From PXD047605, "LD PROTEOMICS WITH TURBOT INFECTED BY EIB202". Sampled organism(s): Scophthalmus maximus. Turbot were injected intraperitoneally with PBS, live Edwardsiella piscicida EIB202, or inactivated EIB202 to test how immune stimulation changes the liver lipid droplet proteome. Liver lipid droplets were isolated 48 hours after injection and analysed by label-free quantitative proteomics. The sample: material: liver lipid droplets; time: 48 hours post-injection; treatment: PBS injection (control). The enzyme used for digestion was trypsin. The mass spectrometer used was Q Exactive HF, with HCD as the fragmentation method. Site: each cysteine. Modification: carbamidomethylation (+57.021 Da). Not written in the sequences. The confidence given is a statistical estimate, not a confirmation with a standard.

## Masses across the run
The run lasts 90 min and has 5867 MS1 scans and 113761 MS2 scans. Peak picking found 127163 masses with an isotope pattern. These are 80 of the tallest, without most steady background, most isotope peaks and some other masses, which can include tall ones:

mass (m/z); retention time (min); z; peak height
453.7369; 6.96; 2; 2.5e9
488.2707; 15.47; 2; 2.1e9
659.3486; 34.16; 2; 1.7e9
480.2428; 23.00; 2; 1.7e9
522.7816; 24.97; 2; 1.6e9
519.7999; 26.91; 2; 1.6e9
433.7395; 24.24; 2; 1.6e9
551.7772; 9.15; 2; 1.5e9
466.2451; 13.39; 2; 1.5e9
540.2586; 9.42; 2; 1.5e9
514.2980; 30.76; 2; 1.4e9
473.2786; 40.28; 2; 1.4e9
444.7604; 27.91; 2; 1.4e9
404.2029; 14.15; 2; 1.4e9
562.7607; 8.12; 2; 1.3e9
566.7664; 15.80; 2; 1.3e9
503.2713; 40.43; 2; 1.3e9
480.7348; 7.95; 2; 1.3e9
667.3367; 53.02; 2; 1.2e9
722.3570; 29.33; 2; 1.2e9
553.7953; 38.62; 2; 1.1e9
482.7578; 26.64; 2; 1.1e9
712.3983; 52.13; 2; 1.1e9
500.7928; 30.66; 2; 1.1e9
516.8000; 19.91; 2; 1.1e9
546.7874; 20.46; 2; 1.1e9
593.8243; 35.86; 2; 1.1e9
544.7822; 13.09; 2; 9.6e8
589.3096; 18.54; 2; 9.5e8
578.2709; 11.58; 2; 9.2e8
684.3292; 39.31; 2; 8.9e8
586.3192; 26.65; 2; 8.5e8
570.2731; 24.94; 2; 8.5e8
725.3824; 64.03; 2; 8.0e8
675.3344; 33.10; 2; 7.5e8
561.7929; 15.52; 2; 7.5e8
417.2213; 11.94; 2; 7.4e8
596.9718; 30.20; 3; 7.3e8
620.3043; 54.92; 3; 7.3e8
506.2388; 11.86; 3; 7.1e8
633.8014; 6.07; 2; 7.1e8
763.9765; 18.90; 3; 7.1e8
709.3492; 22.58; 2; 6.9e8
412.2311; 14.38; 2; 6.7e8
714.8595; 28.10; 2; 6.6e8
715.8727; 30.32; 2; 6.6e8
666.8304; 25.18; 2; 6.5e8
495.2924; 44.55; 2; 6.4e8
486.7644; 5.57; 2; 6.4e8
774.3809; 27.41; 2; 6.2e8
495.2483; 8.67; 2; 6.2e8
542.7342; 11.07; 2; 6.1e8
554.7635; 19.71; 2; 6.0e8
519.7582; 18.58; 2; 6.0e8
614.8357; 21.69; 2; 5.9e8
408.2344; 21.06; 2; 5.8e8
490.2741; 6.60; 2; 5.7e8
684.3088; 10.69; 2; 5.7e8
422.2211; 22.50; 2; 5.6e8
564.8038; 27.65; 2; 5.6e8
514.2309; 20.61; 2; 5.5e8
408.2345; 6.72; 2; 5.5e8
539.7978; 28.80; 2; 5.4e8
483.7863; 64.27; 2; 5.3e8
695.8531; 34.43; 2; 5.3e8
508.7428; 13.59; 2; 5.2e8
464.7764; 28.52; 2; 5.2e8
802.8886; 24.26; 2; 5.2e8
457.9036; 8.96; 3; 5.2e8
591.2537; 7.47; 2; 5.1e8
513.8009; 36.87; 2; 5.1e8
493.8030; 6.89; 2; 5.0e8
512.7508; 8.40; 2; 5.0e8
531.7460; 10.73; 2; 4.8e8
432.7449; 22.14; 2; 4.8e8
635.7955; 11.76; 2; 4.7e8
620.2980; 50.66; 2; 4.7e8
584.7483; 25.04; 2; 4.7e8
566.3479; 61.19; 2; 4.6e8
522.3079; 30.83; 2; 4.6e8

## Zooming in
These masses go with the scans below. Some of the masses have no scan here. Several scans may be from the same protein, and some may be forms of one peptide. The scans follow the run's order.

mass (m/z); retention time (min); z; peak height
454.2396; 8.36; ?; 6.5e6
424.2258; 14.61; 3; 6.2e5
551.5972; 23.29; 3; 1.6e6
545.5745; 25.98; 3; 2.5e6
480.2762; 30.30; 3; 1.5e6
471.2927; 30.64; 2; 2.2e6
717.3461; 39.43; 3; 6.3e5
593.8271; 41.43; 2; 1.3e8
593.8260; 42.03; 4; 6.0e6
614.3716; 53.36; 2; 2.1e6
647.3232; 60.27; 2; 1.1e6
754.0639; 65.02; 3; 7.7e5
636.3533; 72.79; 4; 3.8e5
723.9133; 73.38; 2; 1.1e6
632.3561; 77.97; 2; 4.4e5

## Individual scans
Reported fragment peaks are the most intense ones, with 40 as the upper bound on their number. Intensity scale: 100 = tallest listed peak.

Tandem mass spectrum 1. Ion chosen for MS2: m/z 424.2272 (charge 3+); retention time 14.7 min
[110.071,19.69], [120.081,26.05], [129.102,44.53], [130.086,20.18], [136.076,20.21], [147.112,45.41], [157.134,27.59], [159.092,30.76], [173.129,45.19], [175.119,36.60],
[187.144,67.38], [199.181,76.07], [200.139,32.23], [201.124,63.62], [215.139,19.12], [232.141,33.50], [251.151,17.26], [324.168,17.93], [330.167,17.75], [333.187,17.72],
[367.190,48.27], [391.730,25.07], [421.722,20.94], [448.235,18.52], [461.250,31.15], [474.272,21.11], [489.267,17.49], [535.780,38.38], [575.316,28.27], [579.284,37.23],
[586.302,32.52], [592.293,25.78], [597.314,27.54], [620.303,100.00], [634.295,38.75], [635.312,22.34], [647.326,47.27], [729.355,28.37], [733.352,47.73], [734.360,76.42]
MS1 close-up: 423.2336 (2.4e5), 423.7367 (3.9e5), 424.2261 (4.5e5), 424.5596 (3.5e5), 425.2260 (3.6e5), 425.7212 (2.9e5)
Annotated peaks: 110.071 is Imm-H | 129.102 is y1-H2O | 130.086 is y1-NH3 | 147.112 is y1 | 173.129 is a2 | 201.124 is b2 | 330.167 is TLD internal | 421.722 is y7(2+) | 535.780 is y9(2+) | 586.302 is y10(2+) | 592.293 is y5 | 729.355 is y6
First choice: VTLDLHTSQEK (confidence 0.99)
From: Huntingtin (SMAX5B_004948, A0A2U9BSS7)

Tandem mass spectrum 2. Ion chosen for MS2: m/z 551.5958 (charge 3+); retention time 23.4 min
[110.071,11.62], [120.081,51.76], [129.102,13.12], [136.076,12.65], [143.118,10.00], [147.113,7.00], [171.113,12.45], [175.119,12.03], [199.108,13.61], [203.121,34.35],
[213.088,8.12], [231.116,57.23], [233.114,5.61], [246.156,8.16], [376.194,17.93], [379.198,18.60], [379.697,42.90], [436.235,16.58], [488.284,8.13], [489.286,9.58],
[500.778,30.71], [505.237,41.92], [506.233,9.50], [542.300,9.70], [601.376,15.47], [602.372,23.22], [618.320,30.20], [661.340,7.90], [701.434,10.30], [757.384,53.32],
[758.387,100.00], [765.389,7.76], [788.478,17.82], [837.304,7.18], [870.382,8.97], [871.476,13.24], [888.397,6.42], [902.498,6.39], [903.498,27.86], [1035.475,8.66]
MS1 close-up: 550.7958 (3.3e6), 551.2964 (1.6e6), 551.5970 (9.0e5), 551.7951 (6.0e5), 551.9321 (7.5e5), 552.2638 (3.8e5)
Annotated peaks: nothing assigned
First choice: none found

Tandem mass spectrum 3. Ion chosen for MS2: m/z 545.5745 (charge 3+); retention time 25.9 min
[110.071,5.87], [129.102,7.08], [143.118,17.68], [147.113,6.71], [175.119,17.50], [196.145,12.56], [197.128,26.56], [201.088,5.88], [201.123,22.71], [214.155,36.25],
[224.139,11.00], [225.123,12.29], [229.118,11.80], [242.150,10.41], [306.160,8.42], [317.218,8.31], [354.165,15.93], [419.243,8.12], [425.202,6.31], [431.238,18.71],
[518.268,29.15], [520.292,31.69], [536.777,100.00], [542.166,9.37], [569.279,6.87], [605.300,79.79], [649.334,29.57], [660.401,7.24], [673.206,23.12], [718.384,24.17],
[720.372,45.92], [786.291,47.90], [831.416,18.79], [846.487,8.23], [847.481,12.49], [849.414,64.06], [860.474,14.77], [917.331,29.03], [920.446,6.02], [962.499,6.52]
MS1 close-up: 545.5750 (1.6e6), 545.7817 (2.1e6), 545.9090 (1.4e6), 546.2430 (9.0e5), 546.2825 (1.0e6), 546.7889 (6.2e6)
Annotated peaks: 110.071 is Imm-H | 175.119 is y1 | 201.123 is IS internal | 431.238 is y4 | 518.268 is y5 | 542.166 is b4 | 605.300 is y6 | 673.206 is b5 | 718.384 is y7 | 786.291 is b6 | 831.416 is y8-H2O | 917.331 is b7
First choice: DCHEMLMISSGQAR (confidence 0.99)
From: Fibrinogen C-terminal domain-containing protein (F2P81_003632, A0A6A4TMM6)
Further peaks fit a co-eluting peptide: QLEAETLMR (2+), giving 242.150 is b2 | 306.160 is y2 | 419.243 is y3 | 520.292 is y4 | 649.334 is y5 | 720.372 is y6 | 849.414 is y7 | 962.499 is y8

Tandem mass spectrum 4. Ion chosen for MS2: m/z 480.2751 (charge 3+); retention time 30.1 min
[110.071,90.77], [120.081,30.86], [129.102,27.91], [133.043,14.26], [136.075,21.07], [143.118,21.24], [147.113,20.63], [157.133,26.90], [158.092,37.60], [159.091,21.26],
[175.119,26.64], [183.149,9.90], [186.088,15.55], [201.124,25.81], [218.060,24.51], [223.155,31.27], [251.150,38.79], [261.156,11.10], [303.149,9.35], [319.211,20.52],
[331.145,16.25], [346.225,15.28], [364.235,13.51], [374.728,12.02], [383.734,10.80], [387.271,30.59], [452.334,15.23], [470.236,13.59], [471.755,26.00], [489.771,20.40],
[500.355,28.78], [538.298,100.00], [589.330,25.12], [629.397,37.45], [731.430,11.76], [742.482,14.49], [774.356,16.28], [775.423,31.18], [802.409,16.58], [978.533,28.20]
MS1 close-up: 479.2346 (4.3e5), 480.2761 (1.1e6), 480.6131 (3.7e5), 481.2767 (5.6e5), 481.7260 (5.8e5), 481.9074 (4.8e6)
Annotated peaks: 110.071 is Imm-H | 158.092 is y1-NH3 | 175.119 is y1 | 223.155 is a2 | 251.150 is b2 | 319.211 is y5(2+) | 346.225 is b3-H2O | 364.235 is b3 | 374.728 is y6-H2O(2+) | 383.734 is y6(2+) | 387.271 is y3 | 470.236 is b8(2+) | 489.771 is y8(2+) | 500.355 is y4 | 538.298 is y9(2+) | 802.409 is b7 | 978.533 is y8
First choice: HLLPPDEHILVR (confidence 0.99)
From: Fibrinogen C-terminal domain-containing protein (F2P81_003632, A0A6A4TMM6)

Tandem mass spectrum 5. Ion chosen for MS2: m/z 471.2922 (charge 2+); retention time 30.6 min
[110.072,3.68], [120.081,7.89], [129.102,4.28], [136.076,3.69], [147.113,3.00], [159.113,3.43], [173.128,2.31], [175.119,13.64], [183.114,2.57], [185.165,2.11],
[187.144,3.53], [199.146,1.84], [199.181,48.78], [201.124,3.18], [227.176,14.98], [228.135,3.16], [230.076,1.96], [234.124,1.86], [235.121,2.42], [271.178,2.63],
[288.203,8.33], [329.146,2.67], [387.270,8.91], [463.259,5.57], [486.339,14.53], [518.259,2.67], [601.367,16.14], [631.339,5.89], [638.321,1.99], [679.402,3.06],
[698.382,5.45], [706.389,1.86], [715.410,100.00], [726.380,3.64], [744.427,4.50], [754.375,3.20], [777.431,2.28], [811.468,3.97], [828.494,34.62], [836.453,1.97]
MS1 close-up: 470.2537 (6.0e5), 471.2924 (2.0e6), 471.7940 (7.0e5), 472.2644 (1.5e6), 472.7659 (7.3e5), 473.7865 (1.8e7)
Annotated peaks: 175.119 is y1 | 199.146 is VV internal | 199.181 is a2 | 227.176 is b2 | 228.135 is LN internal | 230.076 is ND internal | 271.178 is y2-NH3 | 288.203 is y2 | 329.146 is NDV internal | 387.270 is y3 | 486.339 is y4 | 601.367 is y5 | 698.382 is y6-NH3 | 715.410 is y6 | 811.468 is y7-NH3 | 828.494 is y7
First choice: ILNDVVIR (confidence 0.99)
From: Huntingtin (SMAX5B_004948, A0A2U9BSS7)

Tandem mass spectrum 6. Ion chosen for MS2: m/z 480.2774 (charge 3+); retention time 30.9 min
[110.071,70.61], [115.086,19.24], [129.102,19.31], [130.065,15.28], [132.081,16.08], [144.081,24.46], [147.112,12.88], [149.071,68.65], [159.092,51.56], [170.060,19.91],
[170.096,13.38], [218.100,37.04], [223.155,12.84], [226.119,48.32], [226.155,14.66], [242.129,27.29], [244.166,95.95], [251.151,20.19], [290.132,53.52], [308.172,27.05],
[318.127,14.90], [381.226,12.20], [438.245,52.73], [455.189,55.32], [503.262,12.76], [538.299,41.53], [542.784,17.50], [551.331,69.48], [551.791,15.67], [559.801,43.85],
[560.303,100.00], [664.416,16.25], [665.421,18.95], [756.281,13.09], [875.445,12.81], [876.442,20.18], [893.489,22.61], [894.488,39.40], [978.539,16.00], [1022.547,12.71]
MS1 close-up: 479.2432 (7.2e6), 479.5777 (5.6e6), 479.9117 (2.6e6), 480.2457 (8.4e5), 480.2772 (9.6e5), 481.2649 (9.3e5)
Annotated peaks: 110.071 is Imm-H | 223.155 is a2 | 251.151 is b2 | 538.299 is y9(2+) | 978.539 is y8
First choice: HLLPPDEHILVR (confidence 0.50)
From: Fibrinogen C-terminal domain-containing protein (F2P81_003632, A0A6A4TMM6), if the peptide is right

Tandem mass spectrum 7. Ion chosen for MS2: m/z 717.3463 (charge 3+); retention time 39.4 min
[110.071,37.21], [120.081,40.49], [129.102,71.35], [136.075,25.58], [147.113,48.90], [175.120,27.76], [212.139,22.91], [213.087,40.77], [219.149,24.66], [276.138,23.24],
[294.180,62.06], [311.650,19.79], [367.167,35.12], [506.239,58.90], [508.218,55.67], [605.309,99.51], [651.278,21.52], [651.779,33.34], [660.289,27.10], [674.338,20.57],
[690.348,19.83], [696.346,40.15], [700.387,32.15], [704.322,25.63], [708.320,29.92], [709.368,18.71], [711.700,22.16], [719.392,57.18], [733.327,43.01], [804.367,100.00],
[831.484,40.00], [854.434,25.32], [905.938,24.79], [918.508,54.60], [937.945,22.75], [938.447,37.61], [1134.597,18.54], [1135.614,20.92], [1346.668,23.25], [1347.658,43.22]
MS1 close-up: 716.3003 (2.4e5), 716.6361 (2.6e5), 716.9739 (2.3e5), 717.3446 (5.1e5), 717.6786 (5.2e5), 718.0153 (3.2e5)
Annotated peaks: 110.071 is Imm-H | 175.120 is y1 | 213.087 is DP internal | 367.167 is b7(2+) | 506.239 is y4 | 508.218 is b5 | 605.309 is y5 | 651.278 is b13-H2O(2+) | 651.779 is b13-H2O(2+) M+1 | 660.289 is b13(2+) | 700.387 is y6-H2O | 708.320 is b14-NH3(2+) | 733.327 is b7 | 804.367 is b8 | 831.484 is y7 | 918.508 is y8 | 1134.597 is y10 | 1346.668 is y12
First choice: PAHSDPQAPDSESIIVAMER (confidence 0.90)
From: Huntingtin (SMAX5B_004948, A0A2U9BSS7)

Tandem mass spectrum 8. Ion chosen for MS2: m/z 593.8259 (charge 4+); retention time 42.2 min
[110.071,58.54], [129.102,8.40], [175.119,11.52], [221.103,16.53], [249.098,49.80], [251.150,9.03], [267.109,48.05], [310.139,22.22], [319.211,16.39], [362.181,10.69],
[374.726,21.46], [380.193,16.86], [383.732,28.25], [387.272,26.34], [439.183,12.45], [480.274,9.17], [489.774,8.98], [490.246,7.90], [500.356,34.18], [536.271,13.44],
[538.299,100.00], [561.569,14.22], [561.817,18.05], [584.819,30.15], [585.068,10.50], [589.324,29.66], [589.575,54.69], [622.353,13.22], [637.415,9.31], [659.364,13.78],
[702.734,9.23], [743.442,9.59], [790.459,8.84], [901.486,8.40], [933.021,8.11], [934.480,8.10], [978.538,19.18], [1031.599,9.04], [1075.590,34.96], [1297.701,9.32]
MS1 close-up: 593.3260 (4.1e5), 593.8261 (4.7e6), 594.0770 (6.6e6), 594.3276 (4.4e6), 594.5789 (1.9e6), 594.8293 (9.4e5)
Relative to scan 4, this peptide measures about 933.47 Da heavier. Recurring here: that scan's y1, y3, y4, y5(2+), y6(2+), y8, y8(2+) and y9(2+). Shifted by that mass: scan 4's b3 to 1297.701 (b11 here).
Annotated peaks: 110.071 is Imm-H | 175.119 is y1 | 249.098 is b2-H2O | 251.150 is HL internal | 267.109 is b2 | 310.139 is PPD internal | 319.211 is y5(2+) | 362.181 is b3-H2O | 374.726 is y6-H2O(2+) | 380.193 is b3 | 383.732 is y6(2+) | 387.272 is y3 | 439.183 is PPDE internal | 480.274 is y12(3+) | 489.774 is y8(2+) | 490.246 is b4-H2O | 500.356 is y4 | 536.271 is b9(2+) | 538.299 is y9(2+) | 561.569 is y19(4+) | 561.817 is y19(4+) M+1 | 589.324 is p-H2O(4+) | 589.575 is p-NH3(4+) | 622.353 is y16(3+) | 637.415 is y5 | 702.734 is y18(3+) | 933.021 is y16(2+) | 934.480 is b8 | 978.538 is y8 | 1075.590 is y9 | 1297.701 is b11
First choice: EHLQAQNLHLLPPDEHILVR (confidence 0.99)
From: Fibrinogen C-terminal domain-containing protein (F2P81_003632, A0A6A4TMM6)

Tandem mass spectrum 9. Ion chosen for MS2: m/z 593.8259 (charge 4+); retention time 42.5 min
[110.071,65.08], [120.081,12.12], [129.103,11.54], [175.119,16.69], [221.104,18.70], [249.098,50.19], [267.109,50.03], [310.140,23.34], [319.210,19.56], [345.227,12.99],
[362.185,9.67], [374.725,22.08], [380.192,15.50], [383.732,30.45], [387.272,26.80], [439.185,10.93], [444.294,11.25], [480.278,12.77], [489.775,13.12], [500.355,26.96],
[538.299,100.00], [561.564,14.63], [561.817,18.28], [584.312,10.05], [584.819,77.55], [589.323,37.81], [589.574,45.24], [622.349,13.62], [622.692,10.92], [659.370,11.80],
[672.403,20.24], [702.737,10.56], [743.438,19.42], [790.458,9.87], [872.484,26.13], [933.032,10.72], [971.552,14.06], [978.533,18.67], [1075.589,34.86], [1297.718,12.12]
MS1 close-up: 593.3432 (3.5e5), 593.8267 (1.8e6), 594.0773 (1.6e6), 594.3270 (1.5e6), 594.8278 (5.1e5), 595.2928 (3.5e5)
The same precursor as scan 8 and at about the same time. Recurring here: scan 8's y8(2+), y9, y9(2+), y12(3+), y16(2+), y16(3+), y18(3+) and y19(4+).
Annotated peaks: 110.071 is Imm-H | 175.119 is y1 | 249.098 is b2-H2O | 267.109 is b2 | 310.140 is PPD internal | 319.210 is y5(2+) | 362.185 is b3-H2O | 374.725 is y6-H2O(2+) | 380.192 is b3 | 383.732 is y6(2+) | 387.272 is y3 | 439.185 is PPDE internal | 480.278 is y12(3+) | 489.775 is y8(2+) | 500.355 is y4 | 538.299 is y9(2+) | 561.564 is y19(4+) | 561.817 is y19(4+) M+1 | 589.323 is p-H2O(4+) | 589.574 is p-NH3(4+) | 622.349 is y16(3+) | 702.737 is y18(3+) | 933.032 is y16(2+) | 978.533 is y8 | 1075.589 is y9 | 1297.718 is b11
First choice: EHLQAQNLHLLPPDEHILVR (confidence 0.99)
From: Fibrinogen C-terminal domain-containing protein (F2P81_003632, A0A6A4TMM6)

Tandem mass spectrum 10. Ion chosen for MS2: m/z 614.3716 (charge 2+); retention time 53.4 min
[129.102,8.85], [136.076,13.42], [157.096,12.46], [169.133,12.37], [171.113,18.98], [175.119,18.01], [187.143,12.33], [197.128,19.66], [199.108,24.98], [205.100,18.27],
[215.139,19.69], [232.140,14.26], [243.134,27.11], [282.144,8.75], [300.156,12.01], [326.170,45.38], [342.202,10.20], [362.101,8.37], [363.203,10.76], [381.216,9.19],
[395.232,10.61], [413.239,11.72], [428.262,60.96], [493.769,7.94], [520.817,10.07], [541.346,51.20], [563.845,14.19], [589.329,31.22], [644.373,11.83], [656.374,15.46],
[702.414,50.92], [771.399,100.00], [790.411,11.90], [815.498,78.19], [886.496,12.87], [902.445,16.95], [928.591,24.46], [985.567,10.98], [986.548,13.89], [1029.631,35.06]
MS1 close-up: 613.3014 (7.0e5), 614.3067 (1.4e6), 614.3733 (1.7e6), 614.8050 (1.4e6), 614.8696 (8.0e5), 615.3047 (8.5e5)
Annotated peaks: 171.113 is a2 | 175.119 is y1 | 199.108 is b2 | 282.144 is b3-H2O | 300.156 is b3 | 395.232 is b4-H2O | 413.239 is b4 | 563.845 is y10(2+) | 589.329 is y5 | 702.414 is y6 | 815.498 is y7 | 928.591 is y8 | 1029.631 is y9
First choice: TPTILISEVVR (confidence 0.99)
From: Huntingtin (SMAX5B_004948, A0A2U9BSS7)

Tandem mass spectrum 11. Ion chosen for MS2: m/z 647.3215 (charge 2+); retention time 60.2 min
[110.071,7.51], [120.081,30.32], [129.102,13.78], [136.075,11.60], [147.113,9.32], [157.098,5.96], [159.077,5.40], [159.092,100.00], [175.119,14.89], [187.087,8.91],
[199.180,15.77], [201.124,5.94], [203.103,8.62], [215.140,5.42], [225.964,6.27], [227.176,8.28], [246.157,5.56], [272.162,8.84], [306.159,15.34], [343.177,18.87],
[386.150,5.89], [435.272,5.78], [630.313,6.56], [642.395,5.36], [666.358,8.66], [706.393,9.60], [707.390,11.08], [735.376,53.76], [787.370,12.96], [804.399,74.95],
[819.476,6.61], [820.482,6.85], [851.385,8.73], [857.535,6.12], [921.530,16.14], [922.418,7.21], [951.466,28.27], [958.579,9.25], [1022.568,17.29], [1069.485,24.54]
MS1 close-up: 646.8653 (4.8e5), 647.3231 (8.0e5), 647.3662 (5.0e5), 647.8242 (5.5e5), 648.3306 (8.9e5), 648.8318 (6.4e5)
Annotated peaks: nothing assigned
First choice: no confident match

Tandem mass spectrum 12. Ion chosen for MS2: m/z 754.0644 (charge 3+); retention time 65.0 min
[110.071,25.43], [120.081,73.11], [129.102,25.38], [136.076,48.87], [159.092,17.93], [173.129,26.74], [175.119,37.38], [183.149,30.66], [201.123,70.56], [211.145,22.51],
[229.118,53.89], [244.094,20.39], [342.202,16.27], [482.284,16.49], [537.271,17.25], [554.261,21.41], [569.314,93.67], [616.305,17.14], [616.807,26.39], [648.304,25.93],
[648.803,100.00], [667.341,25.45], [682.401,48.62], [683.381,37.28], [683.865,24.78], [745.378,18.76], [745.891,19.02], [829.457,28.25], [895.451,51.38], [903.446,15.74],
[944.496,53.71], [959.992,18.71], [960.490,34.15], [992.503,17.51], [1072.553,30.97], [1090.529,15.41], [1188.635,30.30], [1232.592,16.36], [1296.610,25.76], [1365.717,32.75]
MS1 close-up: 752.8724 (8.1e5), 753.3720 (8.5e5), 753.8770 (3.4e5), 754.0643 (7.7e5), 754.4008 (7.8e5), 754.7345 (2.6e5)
Annotated peaks: 110.071 is Imm-H | 120.081 is Imm-F | 175.119 is y1 | 201.123 is a2 | 229.118 is b2 | 244.094 is QD internal | 342.202 is b3 | 482.284 is y4 | 569.314 is y5 | 682.401 is y6 | 895.451 is b8 | 944.496 is y8 | 959.992 is y17(2+) | 960.490 is y17(2+) M+1 | 992.503 is b9 | 1072.553 is y9 | 1188.635 is b11 | 1365.717 is y12
First choice: DLISLSHEPPVQDFISAVHR (confidence 0.98)
From: Huntingtin (SMAX5B_004948, A0A2U9BSS7)

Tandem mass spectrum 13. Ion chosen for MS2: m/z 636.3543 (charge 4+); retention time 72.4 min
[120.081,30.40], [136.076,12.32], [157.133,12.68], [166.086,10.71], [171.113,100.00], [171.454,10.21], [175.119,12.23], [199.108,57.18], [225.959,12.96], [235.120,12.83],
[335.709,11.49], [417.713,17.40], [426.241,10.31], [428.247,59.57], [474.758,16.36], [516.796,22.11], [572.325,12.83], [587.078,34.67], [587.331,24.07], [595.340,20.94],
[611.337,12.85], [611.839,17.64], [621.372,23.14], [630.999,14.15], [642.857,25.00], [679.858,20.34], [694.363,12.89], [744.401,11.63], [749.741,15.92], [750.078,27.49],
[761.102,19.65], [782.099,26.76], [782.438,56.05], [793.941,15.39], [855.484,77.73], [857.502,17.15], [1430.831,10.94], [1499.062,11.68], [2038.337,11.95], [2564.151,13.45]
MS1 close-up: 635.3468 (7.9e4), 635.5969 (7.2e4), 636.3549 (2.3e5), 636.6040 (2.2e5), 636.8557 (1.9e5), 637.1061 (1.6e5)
Annotated peaks: 120.081 is Imm-F | 171.113 is a2 | 175.119 is y1 | 199.108 is b2 | 235.120 is PH internal | 428.247 is y7(2+) | 621.372 is y5 | 642.857 is y12(2+) | 744.401 is b14(2+) | 782.099 is y21(3+) | 782.438 is y21(3+) M+1 | 855.484 is y7
First choice: TPPPELLHM[Oxidation]LITAGSIPHVTVFR (confidence 0.90)
From: Huntingtin (SMAX5B_004948, A0A2U9BSS7)

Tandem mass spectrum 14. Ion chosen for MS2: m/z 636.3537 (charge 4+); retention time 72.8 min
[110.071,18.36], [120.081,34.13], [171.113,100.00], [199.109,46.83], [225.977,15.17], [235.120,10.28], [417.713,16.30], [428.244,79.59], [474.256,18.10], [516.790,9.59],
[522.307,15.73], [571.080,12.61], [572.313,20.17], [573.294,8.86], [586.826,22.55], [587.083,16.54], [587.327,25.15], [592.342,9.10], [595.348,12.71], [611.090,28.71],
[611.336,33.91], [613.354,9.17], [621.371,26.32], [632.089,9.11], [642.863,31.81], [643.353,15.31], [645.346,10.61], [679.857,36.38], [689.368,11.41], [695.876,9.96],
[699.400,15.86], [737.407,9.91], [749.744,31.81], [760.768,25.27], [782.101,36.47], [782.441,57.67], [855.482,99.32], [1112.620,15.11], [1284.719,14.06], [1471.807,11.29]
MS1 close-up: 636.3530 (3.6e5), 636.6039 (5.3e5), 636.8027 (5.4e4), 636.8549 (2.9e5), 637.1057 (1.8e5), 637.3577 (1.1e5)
The same precursor as scan 13 and at about the same time. Shared peaks include scan 13's b2, y5, y7, y7(2+), y12(2+) and y21(3+).
Annotated peaks: 110.071 is Imm-H | 120.081 is Imm-F | 171.113 is a2 | 199.109 is b2 | 235.120 is PH internal | 428.244 is y7(2+) | 522.307 is y4 | 573.294 is b10(2+) | 586.826 is y21(4+) | 587.083 is y21(4+) M+1 | 592.342 is y11(2+) | 611.090 is y22(4+) | 611.336 is y22(4+) M+1 | 621.371 is y5 | 632.089 is p-NH3(4+) | 642.863 is y12(2+) | 699.400 is y13(2+) | 749.744 is y20(3+) | 782.101 is y21(3+) | 782.441 is y21(3+) M+1 | 855.482 is y7 | 1112.620 is y10 | 1284.719 is y12
First choice: TPPPELLHM[Oxidation]LITAGSIPHVTVFR (confidence 0.90)
From: Huntingtin (SMAX5B_004948, A0A2U9BSS7)

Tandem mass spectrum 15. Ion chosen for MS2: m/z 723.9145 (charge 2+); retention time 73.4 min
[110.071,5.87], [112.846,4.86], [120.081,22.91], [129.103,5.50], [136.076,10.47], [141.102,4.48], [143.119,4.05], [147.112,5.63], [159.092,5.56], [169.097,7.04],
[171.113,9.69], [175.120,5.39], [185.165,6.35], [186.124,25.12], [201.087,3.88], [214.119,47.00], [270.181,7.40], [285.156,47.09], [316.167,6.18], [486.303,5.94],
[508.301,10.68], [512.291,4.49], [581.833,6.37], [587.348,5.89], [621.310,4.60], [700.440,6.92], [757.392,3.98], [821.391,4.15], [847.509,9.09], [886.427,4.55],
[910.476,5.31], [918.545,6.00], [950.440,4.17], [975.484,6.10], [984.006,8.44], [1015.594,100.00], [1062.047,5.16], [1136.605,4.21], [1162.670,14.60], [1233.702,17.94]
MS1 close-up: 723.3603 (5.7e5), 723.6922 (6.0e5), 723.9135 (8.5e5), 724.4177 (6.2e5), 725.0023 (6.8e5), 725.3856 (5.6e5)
Annotated peaks: 120.081 is Imm-F | 141.102 is PA-CO internal | 143.119 is VA-CO internal | 169.097 is PA internal | 171.113 is VA internal | 175.120 is y1 | 186.124 is a2 | 214.119 is b2 | 285.156 is b3 | 316.167 is AFP internal | 486.303 is y4 | 508.301 is y9(2+) | 581.833 is y10(2+) | 587.348 is y5 | 700.440 is y6 | 847.509 is y7 | 918.545 is y8 | 1015.594 is y9 | 1162.670 is y10 | 1233.702 is y11
First choice: NVAFPAFLTPTLR (confidence 0.90)
From: Huntingtin (SMAX5B_004948, A0A2U9BSS7)

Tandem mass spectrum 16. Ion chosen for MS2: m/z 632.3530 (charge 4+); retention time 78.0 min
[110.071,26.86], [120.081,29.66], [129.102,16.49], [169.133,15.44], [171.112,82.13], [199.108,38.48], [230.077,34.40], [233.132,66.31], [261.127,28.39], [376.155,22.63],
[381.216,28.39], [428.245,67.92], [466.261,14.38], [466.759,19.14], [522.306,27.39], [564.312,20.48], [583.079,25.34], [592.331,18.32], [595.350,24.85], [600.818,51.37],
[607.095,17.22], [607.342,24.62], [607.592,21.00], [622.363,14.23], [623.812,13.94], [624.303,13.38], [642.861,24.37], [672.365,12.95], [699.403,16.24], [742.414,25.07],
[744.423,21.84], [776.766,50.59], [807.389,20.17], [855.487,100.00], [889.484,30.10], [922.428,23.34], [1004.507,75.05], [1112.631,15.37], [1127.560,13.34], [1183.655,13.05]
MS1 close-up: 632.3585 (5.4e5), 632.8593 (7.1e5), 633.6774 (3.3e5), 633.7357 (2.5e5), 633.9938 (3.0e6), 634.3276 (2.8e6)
Against scan 14, the neutral mass is about 16.00 Da lighter. Shared peaks include that scan's b2, y4, y7, y7(2+), y10, y11(2+), y12(2+) and y13(2+). Shifted by that mass, divided by the ion's charge: scan 14's y20(3+) to 744.423, y21(3+) to 776.766, y22(4+) to 607.095.
Annotated peaks: 110.071 is Imm-H | 120.081 is Imm-F | 171.112 is a2 | 199.108 is b2 | 428.245 is y7(2+) | 522.306 is y4 | 592.331 is y11(2+) | 607.095 is y22(4+) | 607.342 is y22(4+) M+1 | 607.592 is y22(4+) M+2 | 642.861 is y12(2+) | 672.365 is b12(2+) | 699.403 is y13(2+) | 744.423 is y20(3+) | 776.766 is y21(3+) | 855.487 is y7 | 1112.631 is y10 | 1183.655 is y11
First choice: TPPPELLHMLITAGSIPHVTVFR (confidence 0.90)
From: Huntingtin (SMAX5B_004948, A0A2U9BSS7)
Further peaks fit a co-eluting peptide: M[Oxidation]LDFFTIFSK (2+), giving 261.127 is b2 | 376.155 is b3 | 381.216 is y3 | 595.350 is y5 | 742.414 is y6 | 889.484 is y7 | 1004.507 is y8

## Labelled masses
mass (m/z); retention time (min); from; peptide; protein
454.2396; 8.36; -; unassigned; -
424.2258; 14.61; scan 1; VTLDLHTSQEK; Huntingtin (A0A2U9BSS7)
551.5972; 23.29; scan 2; unassigned; -
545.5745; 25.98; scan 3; DCHEMLMISSGQAR; Fibrinogen C-terminal domain-containing protein (A0A6A4TMM6)
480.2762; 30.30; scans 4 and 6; HLLPPDEHILVR; Fibrinogen C-terminal domain-containing protein (A0A6A4TMM6)
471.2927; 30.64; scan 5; ILNDVVIR; Huntingtin (A0A2U9BSS7)
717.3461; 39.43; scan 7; PAHSDPQAPDSESIIVAMER; Huntingtin (A0A2U9BSS7)
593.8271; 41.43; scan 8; EHLQAQNLHLLPPDEHILVR; Fibrinogen C-terminal domain-containing protein (A0A6A4TMM6)
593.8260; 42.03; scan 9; EHLQAQNLHLLPPDEHILVR; Fibrinogen C-terminal domain-containing protein (A0A6A4TMM6)
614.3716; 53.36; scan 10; TPTILISEVVR; Huntingtin (A0A2U9BSS7)
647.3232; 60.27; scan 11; unassigned; -
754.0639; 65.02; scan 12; DLISLSHEPPVQDFISAVHR; Huntingtin (A0A2U9BSS7)
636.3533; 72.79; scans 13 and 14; TPPPELLHM[Oxidation]LITAGSIPHVTVFR; Huntingtin (A0A2U9BSS7)
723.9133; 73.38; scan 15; NVAFPAFLTPTLR; Huntingtin (A0A2U9BSS7)
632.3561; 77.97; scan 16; TPPPELLHMLITAGSIPHVTVFR; Huntingtin (A0A2U9BSS7)

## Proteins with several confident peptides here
- Scans 1, 5, 7, 10, 12, 13, 14, 15 and 16: 7 peptides of Huntingtin (SMAX5B_004948, A0A2U9BSS7). These scans cover residues 331-353, 853-860, 1237-1247, 1926-1945, 2377-2389, 2691-2701 and 2938-2957 of its 3142 residues.
- Scans 3, 4, 8 and 9: 3 peptides of Fibrinogen C-terminal domain-containing protein (F2P81_003632, A0A6A4TMM6). These scans cover residues 273-292 and 302-315 of its 528 residues. Scan 6 may belong here too.